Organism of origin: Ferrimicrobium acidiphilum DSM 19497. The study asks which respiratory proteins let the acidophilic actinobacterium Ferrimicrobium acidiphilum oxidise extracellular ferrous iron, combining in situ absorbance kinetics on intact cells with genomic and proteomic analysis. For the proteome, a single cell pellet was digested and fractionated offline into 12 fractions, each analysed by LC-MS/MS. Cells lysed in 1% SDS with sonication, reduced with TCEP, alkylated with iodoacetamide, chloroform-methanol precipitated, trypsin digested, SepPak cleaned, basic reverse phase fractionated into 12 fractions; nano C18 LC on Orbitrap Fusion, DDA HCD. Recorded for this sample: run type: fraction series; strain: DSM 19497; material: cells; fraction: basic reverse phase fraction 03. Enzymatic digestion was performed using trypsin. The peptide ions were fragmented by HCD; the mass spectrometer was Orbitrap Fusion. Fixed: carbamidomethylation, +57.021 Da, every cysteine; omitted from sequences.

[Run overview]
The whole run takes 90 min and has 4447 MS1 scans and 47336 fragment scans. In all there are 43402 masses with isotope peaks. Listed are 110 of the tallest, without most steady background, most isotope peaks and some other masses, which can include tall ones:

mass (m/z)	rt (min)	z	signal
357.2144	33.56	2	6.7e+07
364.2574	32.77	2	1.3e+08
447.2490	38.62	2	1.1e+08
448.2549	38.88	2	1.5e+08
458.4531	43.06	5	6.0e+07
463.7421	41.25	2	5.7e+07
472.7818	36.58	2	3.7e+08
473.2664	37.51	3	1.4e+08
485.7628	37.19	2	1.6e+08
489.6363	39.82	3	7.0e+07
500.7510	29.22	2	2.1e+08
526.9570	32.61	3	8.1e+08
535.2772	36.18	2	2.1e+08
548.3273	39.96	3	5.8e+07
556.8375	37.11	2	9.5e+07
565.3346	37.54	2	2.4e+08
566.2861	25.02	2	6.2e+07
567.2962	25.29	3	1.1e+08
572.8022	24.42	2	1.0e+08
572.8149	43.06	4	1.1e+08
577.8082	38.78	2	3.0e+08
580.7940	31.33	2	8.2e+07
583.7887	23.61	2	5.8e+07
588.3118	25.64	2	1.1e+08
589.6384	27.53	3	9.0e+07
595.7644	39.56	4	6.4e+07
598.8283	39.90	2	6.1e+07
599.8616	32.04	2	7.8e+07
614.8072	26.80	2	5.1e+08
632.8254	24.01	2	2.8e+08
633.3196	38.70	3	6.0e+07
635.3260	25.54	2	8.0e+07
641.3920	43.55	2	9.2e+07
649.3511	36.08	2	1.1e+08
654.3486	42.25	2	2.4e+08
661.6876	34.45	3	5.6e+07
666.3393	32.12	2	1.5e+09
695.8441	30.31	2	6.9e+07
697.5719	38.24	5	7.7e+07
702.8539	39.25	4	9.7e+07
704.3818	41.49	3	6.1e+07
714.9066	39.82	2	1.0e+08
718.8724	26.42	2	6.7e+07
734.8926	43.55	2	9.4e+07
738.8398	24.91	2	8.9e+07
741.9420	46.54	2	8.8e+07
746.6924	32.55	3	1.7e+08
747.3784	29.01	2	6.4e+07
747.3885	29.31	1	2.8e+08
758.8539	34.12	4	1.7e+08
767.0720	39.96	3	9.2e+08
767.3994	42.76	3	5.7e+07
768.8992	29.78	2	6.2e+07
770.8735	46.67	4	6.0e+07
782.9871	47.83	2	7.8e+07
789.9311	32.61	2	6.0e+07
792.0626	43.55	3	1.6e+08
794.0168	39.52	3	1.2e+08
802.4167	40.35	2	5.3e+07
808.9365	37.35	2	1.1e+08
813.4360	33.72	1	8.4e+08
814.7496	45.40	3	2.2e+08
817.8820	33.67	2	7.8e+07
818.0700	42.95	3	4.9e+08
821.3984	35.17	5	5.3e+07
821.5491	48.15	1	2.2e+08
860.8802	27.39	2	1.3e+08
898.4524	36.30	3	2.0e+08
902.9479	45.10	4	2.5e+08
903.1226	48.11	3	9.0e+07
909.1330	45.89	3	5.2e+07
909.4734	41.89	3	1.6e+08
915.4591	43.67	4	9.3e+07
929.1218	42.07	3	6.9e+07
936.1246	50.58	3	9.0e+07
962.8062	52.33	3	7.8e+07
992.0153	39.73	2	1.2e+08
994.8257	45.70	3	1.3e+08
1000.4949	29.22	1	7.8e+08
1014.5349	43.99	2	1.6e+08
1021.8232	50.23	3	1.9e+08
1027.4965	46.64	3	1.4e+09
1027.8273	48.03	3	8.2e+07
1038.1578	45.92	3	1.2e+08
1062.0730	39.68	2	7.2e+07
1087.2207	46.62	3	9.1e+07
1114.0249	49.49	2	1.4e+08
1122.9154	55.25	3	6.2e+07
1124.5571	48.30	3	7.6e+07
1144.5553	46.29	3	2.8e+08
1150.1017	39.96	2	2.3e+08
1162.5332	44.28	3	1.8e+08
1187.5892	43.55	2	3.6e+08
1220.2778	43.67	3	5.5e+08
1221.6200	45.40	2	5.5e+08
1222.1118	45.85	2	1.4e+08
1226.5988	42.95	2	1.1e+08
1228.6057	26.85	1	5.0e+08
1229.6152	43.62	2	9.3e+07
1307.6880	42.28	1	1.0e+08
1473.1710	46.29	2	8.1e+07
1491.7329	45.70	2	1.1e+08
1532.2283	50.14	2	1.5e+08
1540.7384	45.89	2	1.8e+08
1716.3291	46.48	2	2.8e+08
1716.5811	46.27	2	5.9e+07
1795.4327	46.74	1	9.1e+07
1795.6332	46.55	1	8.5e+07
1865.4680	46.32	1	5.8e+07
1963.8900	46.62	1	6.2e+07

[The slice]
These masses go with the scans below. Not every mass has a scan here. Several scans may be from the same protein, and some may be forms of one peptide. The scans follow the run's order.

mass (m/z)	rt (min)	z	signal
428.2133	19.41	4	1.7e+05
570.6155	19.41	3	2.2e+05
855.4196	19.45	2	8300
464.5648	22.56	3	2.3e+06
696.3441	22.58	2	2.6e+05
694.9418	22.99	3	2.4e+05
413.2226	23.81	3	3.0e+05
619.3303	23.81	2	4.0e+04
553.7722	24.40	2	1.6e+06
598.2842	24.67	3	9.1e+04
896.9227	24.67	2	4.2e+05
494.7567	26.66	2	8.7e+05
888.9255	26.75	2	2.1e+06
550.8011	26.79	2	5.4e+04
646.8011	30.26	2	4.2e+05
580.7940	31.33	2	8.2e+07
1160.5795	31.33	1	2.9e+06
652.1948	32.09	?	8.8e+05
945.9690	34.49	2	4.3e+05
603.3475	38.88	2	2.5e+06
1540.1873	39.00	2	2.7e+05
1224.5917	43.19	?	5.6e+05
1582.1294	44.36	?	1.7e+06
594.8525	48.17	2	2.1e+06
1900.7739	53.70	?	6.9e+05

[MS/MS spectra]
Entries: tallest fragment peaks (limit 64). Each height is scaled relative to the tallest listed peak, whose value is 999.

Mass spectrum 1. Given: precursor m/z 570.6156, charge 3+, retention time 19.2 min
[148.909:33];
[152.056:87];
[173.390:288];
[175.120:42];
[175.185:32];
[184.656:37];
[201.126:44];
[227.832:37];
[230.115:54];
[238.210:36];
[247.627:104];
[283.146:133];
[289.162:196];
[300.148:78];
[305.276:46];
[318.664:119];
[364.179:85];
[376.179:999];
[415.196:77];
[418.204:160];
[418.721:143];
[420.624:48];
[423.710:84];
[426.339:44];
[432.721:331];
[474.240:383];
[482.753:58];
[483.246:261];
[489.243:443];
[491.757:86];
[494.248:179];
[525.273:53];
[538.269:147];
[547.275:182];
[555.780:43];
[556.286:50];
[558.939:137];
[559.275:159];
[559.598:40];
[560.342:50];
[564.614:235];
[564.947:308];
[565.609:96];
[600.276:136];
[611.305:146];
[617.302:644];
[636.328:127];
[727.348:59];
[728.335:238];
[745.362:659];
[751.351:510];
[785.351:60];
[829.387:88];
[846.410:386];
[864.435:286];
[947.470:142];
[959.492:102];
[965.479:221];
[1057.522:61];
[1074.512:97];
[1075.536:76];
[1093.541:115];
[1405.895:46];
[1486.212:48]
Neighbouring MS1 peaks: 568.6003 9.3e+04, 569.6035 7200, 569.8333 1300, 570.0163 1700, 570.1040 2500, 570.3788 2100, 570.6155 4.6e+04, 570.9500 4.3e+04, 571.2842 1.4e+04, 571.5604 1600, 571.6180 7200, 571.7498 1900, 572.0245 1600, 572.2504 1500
Peak annotations:
  175.120 y1
  230.115 TQ internal
  247.627 b4^2+
  283.146 b5^2+
  289.162 y2
  300.148 y5-18^2+
  318.664 b6^2+
  364.179 y6-18^2+
  376.179 b7^2+
  415.196 y7-17^2+
  418.204 y3
  423.710 y7^2+
  432.721 b8^2+
  474.240 b9-18^2+
  483.246 b9^2+
  489.243 y4
  494.248 b4
  538.269 b10-18^2+
  547.275 b10^2+
  564.614 prec-18^3+
  564.947 prec-17^3+
  600.276 y5-17
  611.305 b11^2+
  617.302 y5
  636.328 b6
  727.348 y6-18
  728.335 y6-17
  745.362 y6
  751.351 b7
  829.387 y7-17
  846.410 y7
  864.435 b8
  947.470 b9-18
  959.492 y8
  965.479 b9
  1074.512 y9
  1075.536 b10-18
  1093.541 b10
Ranking:
1. AREHAAN[+0.9840]LTQQAENR | 0.99
From: Cell wall synthesis protein Wag31 (FEAC_18950, A0A0D8FTG4)

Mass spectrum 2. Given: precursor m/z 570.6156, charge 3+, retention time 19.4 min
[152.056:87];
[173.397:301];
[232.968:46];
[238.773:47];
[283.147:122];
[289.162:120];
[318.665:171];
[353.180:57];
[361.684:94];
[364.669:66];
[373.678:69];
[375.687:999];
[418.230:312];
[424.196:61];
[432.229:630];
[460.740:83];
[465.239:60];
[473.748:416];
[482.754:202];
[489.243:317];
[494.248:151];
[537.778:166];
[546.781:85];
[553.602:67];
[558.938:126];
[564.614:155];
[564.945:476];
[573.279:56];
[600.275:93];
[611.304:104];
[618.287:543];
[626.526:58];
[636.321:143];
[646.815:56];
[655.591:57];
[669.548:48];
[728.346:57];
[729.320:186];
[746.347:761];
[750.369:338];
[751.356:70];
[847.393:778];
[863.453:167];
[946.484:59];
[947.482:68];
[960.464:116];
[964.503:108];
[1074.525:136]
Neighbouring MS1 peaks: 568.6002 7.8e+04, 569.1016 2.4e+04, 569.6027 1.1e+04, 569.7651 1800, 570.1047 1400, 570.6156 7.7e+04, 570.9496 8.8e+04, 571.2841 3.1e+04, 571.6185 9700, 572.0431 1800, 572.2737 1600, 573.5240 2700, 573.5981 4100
Same precursor as scan 1 and at about the same time. A modification may sit on another residue here, which would move the fragments between the two sites. Shared peaks include that scan's b4, b5^2+, b6, b6^2+, b11^2+, y2, y4 and y9.
Peak annotations:
  283.147 b5^2+
  289.162 y2
  318.665 b6^2+
  364.669 y6-18^2+
  373.678 y6^2+
  375.687 b7^2+
  424.196 y7^2+
  432.229 b8^2+
  473.748 b9-18^2+
  482.754 b9^2+
  489.243 y4
  494.248 b4
  537.778 b10-18^2+
  546.781 b10^2+
  564.614 prec-18^3+
  564.945 prec-17^3+
  573.279 y10^2+
  600.275 y5-18
  611.304 b11^2+
  618.287 y5
  636.321 b6
  646.815 b12^2+
  728.346 y6-18
  729.320 y6-17
  746.347 y6
  750.369 b7
  847.393 y7
  863.453 b8
  946.484 b9-18
  947.482 b9-17
  960.464 y8
  964.503 b9
  1074.525 y9
Ranking:
1. AREHAANLTQQ[+0.9840]AENR | 0.99
From: Cell wall synthesis protein Wag31 (FEAC_18950, A0A0D8FTG4)

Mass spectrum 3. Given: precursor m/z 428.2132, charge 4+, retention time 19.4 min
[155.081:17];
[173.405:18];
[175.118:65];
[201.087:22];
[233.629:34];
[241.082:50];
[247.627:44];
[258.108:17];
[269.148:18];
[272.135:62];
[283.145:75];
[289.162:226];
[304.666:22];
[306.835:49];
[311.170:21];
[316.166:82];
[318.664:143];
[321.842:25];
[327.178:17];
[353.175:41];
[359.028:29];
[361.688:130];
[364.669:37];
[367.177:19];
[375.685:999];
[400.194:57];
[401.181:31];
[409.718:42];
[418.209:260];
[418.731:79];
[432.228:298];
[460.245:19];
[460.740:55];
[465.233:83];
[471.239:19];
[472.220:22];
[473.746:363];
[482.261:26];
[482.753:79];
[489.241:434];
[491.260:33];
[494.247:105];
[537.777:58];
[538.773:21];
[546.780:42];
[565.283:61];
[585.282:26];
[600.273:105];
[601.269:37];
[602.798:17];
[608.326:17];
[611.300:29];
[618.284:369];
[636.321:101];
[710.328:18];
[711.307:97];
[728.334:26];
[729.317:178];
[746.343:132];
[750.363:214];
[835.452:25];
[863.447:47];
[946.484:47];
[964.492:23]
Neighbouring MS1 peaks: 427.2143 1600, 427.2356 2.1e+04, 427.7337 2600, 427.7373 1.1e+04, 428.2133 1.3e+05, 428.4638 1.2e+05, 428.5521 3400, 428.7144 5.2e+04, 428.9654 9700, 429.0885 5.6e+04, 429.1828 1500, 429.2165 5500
The same neutral mass as scan 1, in a different charge state and at about the same time. A modification may sit on another residue here, which would move the fragments between the two sites. Shared peaks include scan 1's b5^2+, b6, b6^2+, b11^2+, y1, y2, y3 and y4.
Peak annotations:
  175.118 y1
  201.087 Q[+0.9840]A internal
  247.627 b4^2+
  258.108 QQ[+0.9840] internal
  272.135 y2-17
  283.145 b5^2+
  289.162 y2
  318.664 b6^2+
  364.669 y6-18^2+
  367.177 b7-17^2+
  375.685 b7^2+
  400.194 y3-18
  401.181 y3-17
  418.209 y3
  432.228 b8^2+
  473.746 b9-18^2+
  482.753 b9^2+
  489.241 y4
  494.247 b4
  537.777 b10-18^2+
  546.780 b10^2+
  565.283 b5
  600.273 y5-18
  608.326 a6
  611.300 b11^2+
  618.284 y5
  636.321 b6
  728.334 y6-18
  729.317 y6-17
  746.343 y6
  750.363 b7
  835.452 a8
  863.447 b8
  946.484 b9-18
  964.492 b9
Ranking:
1. AREHAANLTQQ[+0.9840]AENR | 0.99
From: Cell wall synthesis protein Wag31 (FEAC_18950, A0A0D8FTG4)

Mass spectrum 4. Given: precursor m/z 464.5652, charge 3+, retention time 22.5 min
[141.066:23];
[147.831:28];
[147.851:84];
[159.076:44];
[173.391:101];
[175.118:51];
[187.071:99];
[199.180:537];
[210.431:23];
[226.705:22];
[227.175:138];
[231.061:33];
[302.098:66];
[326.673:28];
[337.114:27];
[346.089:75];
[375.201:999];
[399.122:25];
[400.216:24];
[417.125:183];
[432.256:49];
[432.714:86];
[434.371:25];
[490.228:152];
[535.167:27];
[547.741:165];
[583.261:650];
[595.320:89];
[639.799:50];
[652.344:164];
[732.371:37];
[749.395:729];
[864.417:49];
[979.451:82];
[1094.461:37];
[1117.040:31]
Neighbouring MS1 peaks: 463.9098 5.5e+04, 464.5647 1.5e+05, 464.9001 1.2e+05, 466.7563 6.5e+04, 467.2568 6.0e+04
Peak annotations:
  159.076 AD-28 internal
  175.118 y1
  187.071 AD internal
  199.180 a2
  227.175 b2
  231.061 DD internal
  302.098 ADD internal
  326.673 y5^2+
  346.089 DDD internal
  375.201 y6^2+
  417.125 ADDD internal
  432.256 y3
  432.714 y7^2+
  490.228 y8^2+
  547.741 y9^2+
  583.261 y10^2+
  595.320 y4
  639.799 y11^2+
  652.344 y5
  732.371 y6-17
  749.395 y6
  864.417 y7
  979.451 y8
  1094.461 y9
Ranking:
1. LIADDDPGYKER | 0.99
From: Fumarate reductase iron-sulfur subunit (sdhB, A0A0D8FTF3)

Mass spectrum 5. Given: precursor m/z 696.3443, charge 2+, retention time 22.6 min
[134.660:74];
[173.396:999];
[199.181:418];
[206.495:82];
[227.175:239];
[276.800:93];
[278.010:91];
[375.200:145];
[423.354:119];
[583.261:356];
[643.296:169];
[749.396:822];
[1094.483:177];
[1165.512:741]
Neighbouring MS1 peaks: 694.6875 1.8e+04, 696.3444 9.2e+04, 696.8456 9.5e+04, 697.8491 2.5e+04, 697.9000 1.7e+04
The same neutral mass as scan 4, at another charge and at about the same time. The peaks in common include that scan's b2, y6, y6^2+, y9 and y10^2+.
Peak annotations:
  199.181 a2
  227.175 b2
  375.200 y6^2+
  583.261 y10^2+
  643.296 b6
  749.396 y6
  1094.483 y9
  1165.512 y10
Ranking:
1. LIADDDPGYKER | 0.85
2. something else | 0.15
From: Fumarate reductase iron-sulfur subunit (sdhB, A0A0D8FTF3)

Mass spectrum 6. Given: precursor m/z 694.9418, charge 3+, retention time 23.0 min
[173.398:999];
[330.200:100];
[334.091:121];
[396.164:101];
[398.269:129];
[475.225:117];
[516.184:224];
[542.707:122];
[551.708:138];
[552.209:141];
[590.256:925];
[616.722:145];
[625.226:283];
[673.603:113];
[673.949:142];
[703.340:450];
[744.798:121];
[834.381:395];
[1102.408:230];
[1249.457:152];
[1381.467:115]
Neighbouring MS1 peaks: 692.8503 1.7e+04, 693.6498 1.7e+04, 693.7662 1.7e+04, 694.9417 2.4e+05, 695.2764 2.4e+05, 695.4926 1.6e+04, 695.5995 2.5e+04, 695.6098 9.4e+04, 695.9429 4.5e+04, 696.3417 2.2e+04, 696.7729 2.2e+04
Peak annotations:
  475.225 y4
  516.184 b10^2+
  542.707 b11-18^2+
  551.708 b11^2+
  552.209 b11^2+ 13C
  590.256 y5
  625.226 b12^2+
  703.340 y6
  834.381 y7
  1102.408 b11
Ranking:
1. SCAHGVCGSDAM[+15.9949]MIN[+0.9840]GENR | 0.85
2. something else | 0.15
From: Fumarate reductase iron-sulfur subunit (sdhB, A0A0D8FTF3)

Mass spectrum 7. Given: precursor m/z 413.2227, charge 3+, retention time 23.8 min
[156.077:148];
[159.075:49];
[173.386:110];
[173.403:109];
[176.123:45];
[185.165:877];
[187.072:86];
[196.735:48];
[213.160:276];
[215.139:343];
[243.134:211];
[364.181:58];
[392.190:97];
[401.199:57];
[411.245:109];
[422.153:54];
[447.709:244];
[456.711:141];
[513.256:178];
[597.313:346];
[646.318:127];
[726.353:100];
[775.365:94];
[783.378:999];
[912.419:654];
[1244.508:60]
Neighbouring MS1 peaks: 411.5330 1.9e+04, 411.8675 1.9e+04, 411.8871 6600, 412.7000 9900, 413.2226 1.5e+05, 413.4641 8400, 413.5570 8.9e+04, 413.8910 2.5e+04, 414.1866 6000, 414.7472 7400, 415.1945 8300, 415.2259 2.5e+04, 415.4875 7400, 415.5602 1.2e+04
Peak annotations:
  156.077 y1
  159.075 EG-28 internal
  185.165 a2
  187.072 EG internal
  213.160 b2
  215.139 IE-28 internal
  243.134 IE internal
  392.190 y7^2+
  411.245 y3
  447.709 y8-18^2+
  456.711 y8^2+
  513.256 y9^2+
  597.313 y5
  726.353 y6
  783.378 y7
  912.419 y8
Ranking:
1. IVIEGEGQ[+0.9840]VRH | 0.95
From: Gamma-glutamyl phosphate reductase (proA, A0A0D8FY30)

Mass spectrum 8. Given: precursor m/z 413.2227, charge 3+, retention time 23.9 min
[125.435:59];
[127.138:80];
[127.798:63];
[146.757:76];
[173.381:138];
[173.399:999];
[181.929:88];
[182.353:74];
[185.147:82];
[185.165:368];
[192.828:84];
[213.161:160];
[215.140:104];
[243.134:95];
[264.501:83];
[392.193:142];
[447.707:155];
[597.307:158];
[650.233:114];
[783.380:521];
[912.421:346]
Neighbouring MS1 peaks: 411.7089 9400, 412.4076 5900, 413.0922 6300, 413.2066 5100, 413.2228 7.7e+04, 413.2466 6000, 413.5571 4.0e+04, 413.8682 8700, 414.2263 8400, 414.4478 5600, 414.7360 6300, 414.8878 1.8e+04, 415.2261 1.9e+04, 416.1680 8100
Same precursor as scan 7 and at about the same time. Shared peaks include that scan's b2, y5, y7, y7^2+ and y8.
Peak annotations:
  185.165 a2
  213.161 b2
  215.140 IE-28 internal
  243.134 IE internal
  392.193 y7^2+
  447.707 y8-18^2+
  597.307 y5
  783.380 y7
  912.421 y8
Ranking:
1. IVIEGEGQ[+0.9840]VRH | 0.80
2. something else | 0.20
From: Gamma-glutamyl phosphate reductase (proA, A0A0D8FY30), if the peptide is right

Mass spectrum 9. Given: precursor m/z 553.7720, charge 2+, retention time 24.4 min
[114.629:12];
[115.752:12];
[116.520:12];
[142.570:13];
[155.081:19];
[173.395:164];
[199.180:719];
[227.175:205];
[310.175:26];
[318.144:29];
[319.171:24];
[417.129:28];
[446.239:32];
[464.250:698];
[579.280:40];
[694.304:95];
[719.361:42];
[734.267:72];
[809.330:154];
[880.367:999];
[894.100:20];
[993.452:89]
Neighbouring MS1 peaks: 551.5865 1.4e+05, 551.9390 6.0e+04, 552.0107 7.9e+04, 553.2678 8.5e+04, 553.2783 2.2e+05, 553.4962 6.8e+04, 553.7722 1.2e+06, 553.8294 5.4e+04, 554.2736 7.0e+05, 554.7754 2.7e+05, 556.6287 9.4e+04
Against scan 4, this peptide measures about 285.14 Da lighter. The peaks in common include that scan's b2. Moved by the same mass: scan 4's y4 to 310.175 (y2 here), y6 to 464.250 (y4 here), y7 to 579.280 (y5 here), y8 to 694.304 (y6 here), y9 to 809.330 (y7 here).
Peak annotations:
  155.081 PG internal
  199.180 a2
  227.175 b2
  310.175 y2
  318.144 PGY internal
  446.239 y4-18
  464.250 y4
  579.280 y5
  694.304 y6
  809.330 y7
  880.367 y8
  993.452 y9
Ranking:
1. LIADDDPGYK | 0.99
From: Fumarate reductase iron-sulfur subunit (sdhB, A0A0D8FTF3)

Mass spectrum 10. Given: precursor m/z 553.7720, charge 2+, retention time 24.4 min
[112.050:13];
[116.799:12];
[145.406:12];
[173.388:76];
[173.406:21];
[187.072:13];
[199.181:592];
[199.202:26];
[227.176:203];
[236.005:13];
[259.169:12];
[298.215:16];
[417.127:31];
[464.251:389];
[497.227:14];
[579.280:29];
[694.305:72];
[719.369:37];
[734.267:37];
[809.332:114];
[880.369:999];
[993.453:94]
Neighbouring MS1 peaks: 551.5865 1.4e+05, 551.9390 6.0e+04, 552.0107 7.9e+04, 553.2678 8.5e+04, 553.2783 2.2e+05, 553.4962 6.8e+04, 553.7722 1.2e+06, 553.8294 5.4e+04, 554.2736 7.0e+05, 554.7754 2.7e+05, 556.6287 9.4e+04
The same precursor as scan 9 and at about the same time. Shared peaks include scan 9's b2, y4, y5, y6, y7, y8 and y9.
Peak annotations:
  187.072 AD internal
  199.181 a2
  227.176 b2
  298.215 b3
  417.127 ADDD internal
  464.251 y4
  497.227 y9^2+
  579.280 y5
  694.305 y6
  809.332 y7
  880.369 y8
  993.453 y9
Ranking:
1. LIADDDPGYK | 0.99
From: Fumarate reductase iron-sulfur subunit (sdhB, A0A0D8FTF3)

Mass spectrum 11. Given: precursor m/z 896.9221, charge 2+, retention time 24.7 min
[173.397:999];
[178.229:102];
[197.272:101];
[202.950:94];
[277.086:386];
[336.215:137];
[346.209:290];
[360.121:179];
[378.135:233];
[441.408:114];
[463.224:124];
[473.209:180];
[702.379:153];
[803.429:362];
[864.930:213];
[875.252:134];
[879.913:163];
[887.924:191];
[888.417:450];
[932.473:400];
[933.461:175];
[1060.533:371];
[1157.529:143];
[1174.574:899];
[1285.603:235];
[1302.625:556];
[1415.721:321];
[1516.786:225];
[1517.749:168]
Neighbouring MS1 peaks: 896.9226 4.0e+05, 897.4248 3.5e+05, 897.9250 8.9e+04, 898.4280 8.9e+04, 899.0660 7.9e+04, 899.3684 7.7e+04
Peak annotations:
  277.086 b2
  346.209 y3
  360.121 b3-18
  378.135 b3
  473.209 b4-18
  702.379 y6
  803.429 y7
  864.930 prec-64^2+
  887.924 prec-18^2+
  888.417 prec-17^2+
  932.473 y8
  1060.533 y9
  1174.574 y10
  1285.603 y11-17
  1302.625 y11
  1415.721 y12
Ranking:
1. M[+15.9949]ETLQNQETDQLAQK | 0.99
From: Cell wall synthesis protein Wag31 (FEAC_18950, A0A0D8FTG4)

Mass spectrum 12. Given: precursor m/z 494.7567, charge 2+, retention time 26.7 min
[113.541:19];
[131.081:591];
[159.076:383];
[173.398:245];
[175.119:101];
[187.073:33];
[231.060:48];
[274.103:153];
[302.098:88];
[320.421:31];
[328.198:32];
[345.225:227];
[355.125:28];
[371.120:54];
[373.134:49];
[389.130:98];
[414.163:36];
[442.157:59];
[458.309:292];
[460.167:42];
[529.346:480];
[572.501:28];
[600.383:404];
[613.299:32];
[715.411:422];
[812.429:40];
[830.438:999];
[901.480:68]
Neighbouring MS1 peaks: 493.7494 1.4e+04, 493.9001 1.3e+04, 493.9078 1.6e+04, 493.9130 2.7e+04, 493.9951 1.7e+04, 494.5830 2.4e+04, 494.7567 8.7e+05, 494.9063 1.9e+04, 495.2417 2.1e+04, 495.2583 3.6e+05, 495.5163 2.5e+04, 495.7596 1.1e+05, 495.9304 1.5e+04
Peak annotations:
  131.081 a2
  159.076 b2
  175.119 y1
  187.073 AN[+0.9840] internal
  231.060 N[+0.9840]D internal
  274.103 b3
  302.098 AN[+0.9840]D internal
  328.198 y3-17
  345.225 y3
  371.120 b4-18
  373.134 AN[+0.9840]DA internal
  389.130 b4
  442.157 b5-18
  458.309 y4
  460.167 b5
  529.346 y5
  600.383 y6
  715.411 y7
  812.429 y8-18
  830.438 y8
  901.480 y9
Ranking:
1. SAN[+0.9840]DAALGLR | 0.99
From: Cell wall synthesis protein Wag31 (FEAC_18950, A0A0D8FTG4)

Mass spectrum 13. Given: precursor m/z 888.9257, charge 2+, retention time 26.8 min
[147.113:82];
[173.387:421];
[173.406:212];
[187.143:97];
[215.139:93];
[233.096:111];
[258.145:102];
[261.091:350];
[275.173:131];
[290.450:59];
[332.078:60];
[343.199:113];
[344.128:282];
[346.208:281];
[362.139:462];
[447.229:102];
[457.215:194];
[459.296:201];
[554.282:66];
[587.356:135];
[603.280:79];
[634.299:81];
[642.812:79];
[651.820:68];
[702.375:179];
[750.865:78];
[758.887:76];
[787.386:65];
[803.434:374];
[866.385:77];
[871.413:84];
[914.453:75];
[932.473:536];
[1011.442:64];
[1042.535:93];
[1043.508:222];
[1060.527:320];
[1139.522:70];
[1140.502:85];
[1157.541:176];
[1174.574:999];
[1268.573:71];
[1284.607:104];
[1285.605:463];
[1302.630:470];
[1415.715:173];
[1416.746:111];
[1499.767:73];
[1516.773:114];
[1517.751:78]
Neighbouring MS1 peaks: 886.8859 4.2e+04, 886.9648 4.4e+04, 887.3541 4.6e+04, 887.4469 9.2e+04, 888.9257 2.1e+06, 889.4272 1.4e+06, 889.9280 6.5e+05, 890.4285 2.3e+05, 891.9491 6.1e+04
Relative to scan 11, this peptide measures about 15.99 Da lighter. The peaks in common include that scan's y3, y6, y7, y8, y9, y10, y11 and y12. Shifted by that mass: scan 11's b2 to 261.091, b3 to 362.139.
Peak annotations:
  147.113 y1
  187.143 TL-28 internal
  215.139 TL internal
  233.096 a2
  258.145 y2-17
  261.091 b2
  275.173 y2
  343.199 TLQ internal
  344.128 b3-18
  346.208 y3
  362.139 b3
  457.215 b4-18
  459.296 y4
  587.356 y5
  603.280 b5
  642.812 y11-18^2+
  651.820 y11^2+
  702.375 y6
  758.887 y13^2+
  803.434 y7
  914.453 y8-18
  932.473 y8
  1042.535 y9-18
  1043.508 y9-17
  1060.527 y9
  1157.541 y10-17
  1174.574 y10
  1284.607 y11-18
  1285.605 y11-17
  1302.630 y11
  1415.715 y12
  1516.773 y13
Ranking:
1. METLQNQETDQLAQK | 0.99
From: Cell wall synthesis protein Wag31 (FEAC_18950, A0A0D8FTG4)

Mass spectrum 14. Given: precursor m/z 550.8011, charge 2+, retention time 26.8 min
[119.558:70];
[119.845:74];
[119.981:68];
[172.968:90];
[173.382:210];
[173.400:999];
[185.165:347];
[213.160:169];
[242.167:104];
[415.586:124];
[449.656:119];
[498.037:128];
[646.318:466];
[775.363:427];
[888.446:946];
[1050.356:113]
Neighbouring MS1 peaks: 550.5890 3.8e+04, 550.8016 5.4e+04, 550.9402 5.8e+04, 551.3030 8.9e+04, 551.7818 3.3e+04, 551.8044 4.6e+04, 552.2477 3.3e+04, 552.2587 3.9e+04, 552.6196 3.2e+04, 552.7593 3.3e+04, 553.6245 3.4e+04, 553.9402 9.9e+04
Compared with scan 7, the neutral mass is about 137.06 Da lighter. Shared peaks include scan 7's b2. Shifted by that mass: scan 7's y7 to 646.318 (y6 here), y8 to 775.363 (y7 here).
Peak annotations:
  185.165 a2
  213.160 b2
  646.318 y6
  775.363 y7
  888.446 y8
Ranking:
1. IVIEGEGQ[+0.9840]VR | 0.80
2. something else | 0.20
From: Gamma-glutamyl phosphate reductase (proA, A0A0D8FY30), if the peptide is right

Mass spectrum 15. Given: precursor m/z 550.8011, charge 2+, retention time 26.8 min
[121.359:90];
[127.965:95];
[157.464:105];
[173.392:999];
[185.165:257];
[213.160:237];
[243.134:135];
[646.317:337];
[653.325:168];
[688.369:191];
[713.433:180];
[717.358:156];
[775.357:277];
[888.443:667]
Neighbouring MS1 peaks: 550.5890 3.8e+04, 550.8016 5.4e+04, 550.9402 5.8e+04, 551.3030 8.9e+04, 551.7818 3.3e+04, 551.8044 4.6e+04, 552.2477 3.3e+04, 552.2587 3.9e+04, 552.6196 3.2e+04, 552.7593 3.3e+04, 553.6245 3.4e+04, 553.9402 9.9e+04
Relative to scan 7, the neutral mass is about 137.06 Da lighter. Shared peaks include that scan's b2. Moved by the same mass: scan 7's y7 to 646.317 (y6 here), y8 to 775.357 (y7 here).
Peak annotations:
  185.165 a2
  213.160 b2
  243.134 IE internal
  646.317 y6
  775.357 y7
  888.443 y8
Ranking:
1. IVIEGEGQ[+0.9840]VR | 0.85
2. something else | 0.15
From: Gamma-glutamyl phosphate reductase (proA, A0A0D8FY30)

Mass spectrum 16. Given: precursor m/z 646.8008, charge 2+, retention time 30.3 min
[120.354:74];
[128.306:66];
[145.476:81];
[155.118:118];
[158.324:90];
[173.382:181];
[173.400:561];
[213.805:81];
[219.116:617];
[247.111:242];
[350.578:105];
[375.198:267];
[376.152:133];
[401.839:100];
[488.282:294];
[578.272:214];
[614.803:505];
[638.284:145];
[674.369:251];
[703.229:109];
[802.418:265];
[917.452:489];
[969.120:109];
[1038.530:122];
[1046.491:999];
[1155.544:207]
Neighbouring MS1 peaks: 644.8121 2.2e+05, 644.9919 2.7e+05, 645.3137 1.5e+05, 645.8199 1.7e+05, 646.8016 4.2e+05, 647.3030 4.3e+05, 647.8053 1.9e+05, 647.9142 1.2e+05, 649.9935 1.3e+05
Peak annotations:
  219.116 a2
  247.111 b2
  375.198 y3
  376.152 b3
  488.282 y4
  614.803 prec-64^2+
  638.284 prec-17^2+
  674.369 y5
  802.418 y6
  917.452 y7
  1046.491 y8
Ranking:
1. M[+15.9949]VEDQWIAER | 0.99
From: General stress protein 69 (yhdN2, A0A0D8FV13)

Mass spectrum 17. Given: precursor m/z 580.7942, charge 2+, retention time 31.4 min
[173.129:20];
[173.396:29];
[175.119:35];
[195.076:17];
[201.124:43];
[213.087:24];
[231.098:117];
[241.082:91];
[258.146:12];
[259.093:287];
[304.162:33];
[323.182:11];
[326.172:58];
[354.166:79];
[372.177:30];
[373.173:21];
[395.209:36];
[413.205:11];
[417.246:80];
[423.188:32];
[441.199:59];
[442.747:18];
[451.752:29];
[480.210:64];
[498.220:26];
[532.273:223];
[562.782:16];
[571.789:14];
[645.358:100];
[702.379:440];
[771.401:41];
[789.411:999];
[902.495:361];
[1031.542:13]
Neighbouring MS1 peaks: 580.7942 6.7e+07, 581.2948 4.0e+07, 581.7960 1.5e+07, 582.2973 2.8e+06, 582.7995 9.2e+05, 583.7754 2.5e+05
Peak annotations:
  173.129 IS-28 internal
  175.119 y1
  201.124 IS internal
  231.098 a2
  241.082 b2-18
  258.146 ISG internal
  259.093 b2
  304.162 y2
  323.182 y5^2+
  354.166 b3-18
  372.177 b3
  373.173 SGLD internal
  395.209 y7^2+
  417.246 y3
  441.199 b4-18
  442.747 y8-18^2+
  451.752 y8^2+
  498.220 b5-18
  532.273 y4
  571.789 prec-18^2+
  645.358 y5
  702.379 y6
  771.401 y7-18
  789.411 y7
  902.495 y8
  1031.542 y9
Ranking:
1. EEISGLDLER | 0.99
From: Cell wall synthesis protein Wag31 (FEAC_18950, A0A0D8FTG4)

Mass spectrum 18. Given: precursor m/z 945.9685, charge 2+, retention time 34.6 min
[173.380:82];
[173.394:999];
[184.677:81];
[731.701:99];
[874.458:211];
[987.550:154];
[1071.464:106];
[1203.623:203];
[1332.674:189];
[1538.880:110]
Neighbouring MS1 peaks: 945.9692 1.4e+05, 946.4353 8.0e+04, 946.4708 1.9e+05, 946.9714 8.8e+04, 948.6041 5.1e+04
Peak annotations:
  874.458 y8
  987.550 y9
  1203.623 y11
  1332.674 y12
Ranking:
1. DTITQESELGETELVAR | 0.90
From: Cell wall synthesis protein Wag31 (FEAC_18950, A0A0D8FTG4)

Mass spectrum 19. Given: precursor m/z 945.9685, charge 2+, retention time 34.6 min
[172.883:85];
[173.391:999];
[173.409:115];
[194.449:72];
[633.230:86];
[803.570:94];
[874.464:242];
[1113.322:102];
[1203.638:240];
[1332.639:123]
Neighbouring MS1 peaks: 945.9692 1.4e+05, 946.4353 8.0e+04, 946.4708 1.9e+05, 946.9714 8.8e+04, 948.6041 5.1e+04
Peak annotations:
  874.464 y8
  1203.638 y11
  1332.639 y12
Ranking:
1. DTITQESELGETELVAR | 0.60
2. something else | 0.40
From: Cell wall synthesis protein Wag31 (FEAC_18950, A0A0D8FTG4), if the peptide is right

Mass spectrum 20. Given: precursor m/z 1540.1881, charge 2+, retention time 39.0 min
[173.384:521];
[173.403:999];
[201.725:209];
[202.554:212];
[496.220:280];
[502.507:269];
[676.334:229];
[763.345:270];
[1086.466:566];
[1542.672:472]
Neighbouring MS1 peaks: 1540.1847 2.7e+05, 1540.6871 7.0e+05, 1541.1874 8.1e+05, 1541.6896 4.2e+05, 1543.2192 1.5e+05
Peak annotations:
  496.220 b5
  676.334 y6
  763.345 y7
  1086.466 y9
  1542.672 y14
Ranking:
1. GAGFYIGGVSSGSYAYGTNAICYSESPTSR | 0.60
2. something else | 0.40
From: Uncharacterized protein (FEAC_09070, A0A0D8FVZ7), if the peptide is right

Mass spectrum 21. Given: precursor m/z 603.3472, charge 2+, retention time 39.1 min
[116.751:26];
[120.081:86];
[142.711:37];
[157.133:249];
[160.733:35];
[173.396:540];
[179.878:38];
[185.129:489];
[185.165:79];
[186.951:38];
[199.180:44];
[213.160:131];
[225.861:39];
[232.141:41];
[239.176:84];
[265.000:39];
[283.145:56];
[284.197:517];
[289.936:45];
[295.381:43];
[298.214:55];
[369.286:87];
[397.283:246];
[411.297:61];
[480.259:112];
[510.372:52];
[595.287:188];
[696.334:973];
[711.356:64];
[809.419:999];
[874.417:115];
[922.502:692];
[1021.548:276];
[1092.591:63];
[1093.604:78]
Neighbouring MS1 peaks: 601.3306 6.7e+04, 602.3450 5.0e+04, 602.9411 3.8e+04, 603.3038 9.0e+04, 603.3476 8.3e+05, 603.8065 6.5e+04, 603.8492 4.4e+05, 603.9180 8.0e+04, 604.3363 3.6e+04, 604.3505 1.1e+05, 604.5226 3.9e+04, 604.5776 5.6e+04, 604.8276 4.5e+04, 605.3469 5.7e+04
Peak annotations:
  120.081 imm. F
  157.133 a2
  185.129 b2
  185.165 VL-28 internal
  213.160 VL internal
  232.141 y2
  284.197 b3
  369.286 a4
  397.283 b4
  480.259 y4
  510.372 b5
  595.287 y5
  696.334 y6
  809.419 y7
  922.502 y8
Ranking:
1. LAVLITDTFGR | 0.99
From: Coenzyme F420:L-glutamate ligase (fbiB, A0A0D8FYH7)

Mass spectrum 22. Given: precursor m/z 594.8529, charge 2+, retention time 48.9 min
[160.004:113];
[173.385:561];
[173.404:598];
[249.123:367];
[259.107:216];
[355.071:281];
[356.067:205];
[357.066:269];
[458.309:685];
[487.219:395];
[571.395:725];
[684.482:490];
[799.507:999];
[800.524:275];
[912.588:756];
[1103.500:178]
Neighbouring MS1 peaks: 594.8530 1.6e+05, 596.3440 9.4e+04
Peak annotations:
  249.123 a2
  259.107 b2-18
  458.309 y4
  487.219 b4-18
  571.395 y5
  684.482 y6
  799.507 y7
  912.588 y8
Ranking:
1. EFLDLILAVR | 0.99
From: Gamma-glutamyl phosphate reductase (proA, A0A0D8FY30)

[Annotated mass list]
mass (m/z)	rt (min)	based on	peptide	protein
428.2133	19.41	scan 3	AREHAANLTQQ[+0.9840]AENR	Cell wall synthesis protein Wag31 (A0A0D8FTG4)
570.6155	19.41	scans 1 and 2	AREHAAN[+0.9840]LTQQAENR	Cell wall synthesis protein Wag31 (A0A0D8FTG4)
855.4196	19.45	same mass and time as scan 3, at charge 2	AREHAANLTQQ[+0.9840]AENR	Cell wall synthesis protein Wag31 (A0A0D8FTG4)
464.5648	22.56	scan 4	LIADDDPGYKER	sdhB
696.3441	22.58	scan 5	LIADDDPGYKER	sdhB
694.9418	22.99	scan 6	SCAHGVCGSDAM[+15.9949]MIN[+0.9840]GENR	sdhB
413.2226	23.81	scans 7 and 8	IVIEGEGQ[+0.9840]VRH	proA
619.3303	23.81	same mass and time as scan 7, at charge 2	IVIEGEGQ[+0.9840]VRH	proA
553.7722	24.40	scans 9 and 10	LIADDDPGYK	sdhB
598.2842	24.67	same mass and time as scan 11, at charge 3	M[+15.9949]ETLQNQETDQLAQK	Cell wall synthesis protein Wag31 (A0A0D8FTG4)
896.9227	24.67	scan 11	M[+15.9949]ETLQNQETDQLAQK	Cell wall synthesis protein Wag31 (A0A0D8FTG4)
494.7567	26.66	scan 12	SAN[+0.9840]DAALGLR	Cell wall synthesis protein Wag31 (A0A0D8FTG4)
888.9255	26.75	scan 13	METLQNQETDQLAQK	Cell wall synthesis protein Wag31 (A0A0D8FTG4)
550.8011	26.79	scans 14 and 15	IVIEGEGQ[+0.9840]VR	proA
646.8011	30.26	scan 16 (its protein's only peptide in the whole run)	M[+15.9949]VEDQWIAER	yhdN2 (rests on one peptide)
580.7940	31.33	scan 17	EEISGLDLER	Cell wall synthesis protein Wag31 (A0A0D8FTG4)
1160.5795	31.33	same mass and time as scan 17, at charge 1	EEISGLDLER	Cell wall synthesis protein Wag31 (A0A0D8FTG4)
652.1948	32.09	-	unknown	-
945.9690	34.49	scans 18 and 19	DTITQESELGETELVAR	Cell wall synthesis protein Wag31 (A0A0D8FTG4)
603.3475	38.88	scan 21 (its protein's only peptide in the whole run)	LAVLITDTFGR	fbiB (rests on one peptide)
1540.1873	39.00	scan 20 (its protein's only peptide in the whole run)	GAGFYIGGVSSGSYAYGTNAICYSESPTSR (uncertain)	Uncharacterized protein (A0A0D8FVZ7), if the peptide is right (rests on one peptide)
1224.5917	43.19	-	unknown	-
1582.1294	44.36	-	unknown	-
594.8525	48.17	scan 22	EFLDLILAVR	proA
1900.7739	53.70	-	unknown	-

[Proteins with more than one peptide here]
- Scans 1, 2, 3, 11, 12, 13, 17 and 18: 5 peptides of Cell wall synthesis protein Wag31 (FEAC_18950, A0A0D8FTG4). These scans cover residues 88-97, 177-191, 197-206, 501-515 and 631-647 of its 735 residues. Scan 19 may belong here too.
- Scans 4, 5, 6, 9 and 10: 3 peptides of Fumarate reductase iron-sulfur subunit (sdhB, A0A0D8FTF3). These scans cover residues 69-87 and 133-144 of its 248 residues.
- Scans 7, 15 and 22: 3 peptides of Gamma-glutamyl phosphate reductase (proA, A0A0D8FY30). These scans cover residues 339-348 and 434-444 of its 444 residues. Scans 8 and 14 may belong here too.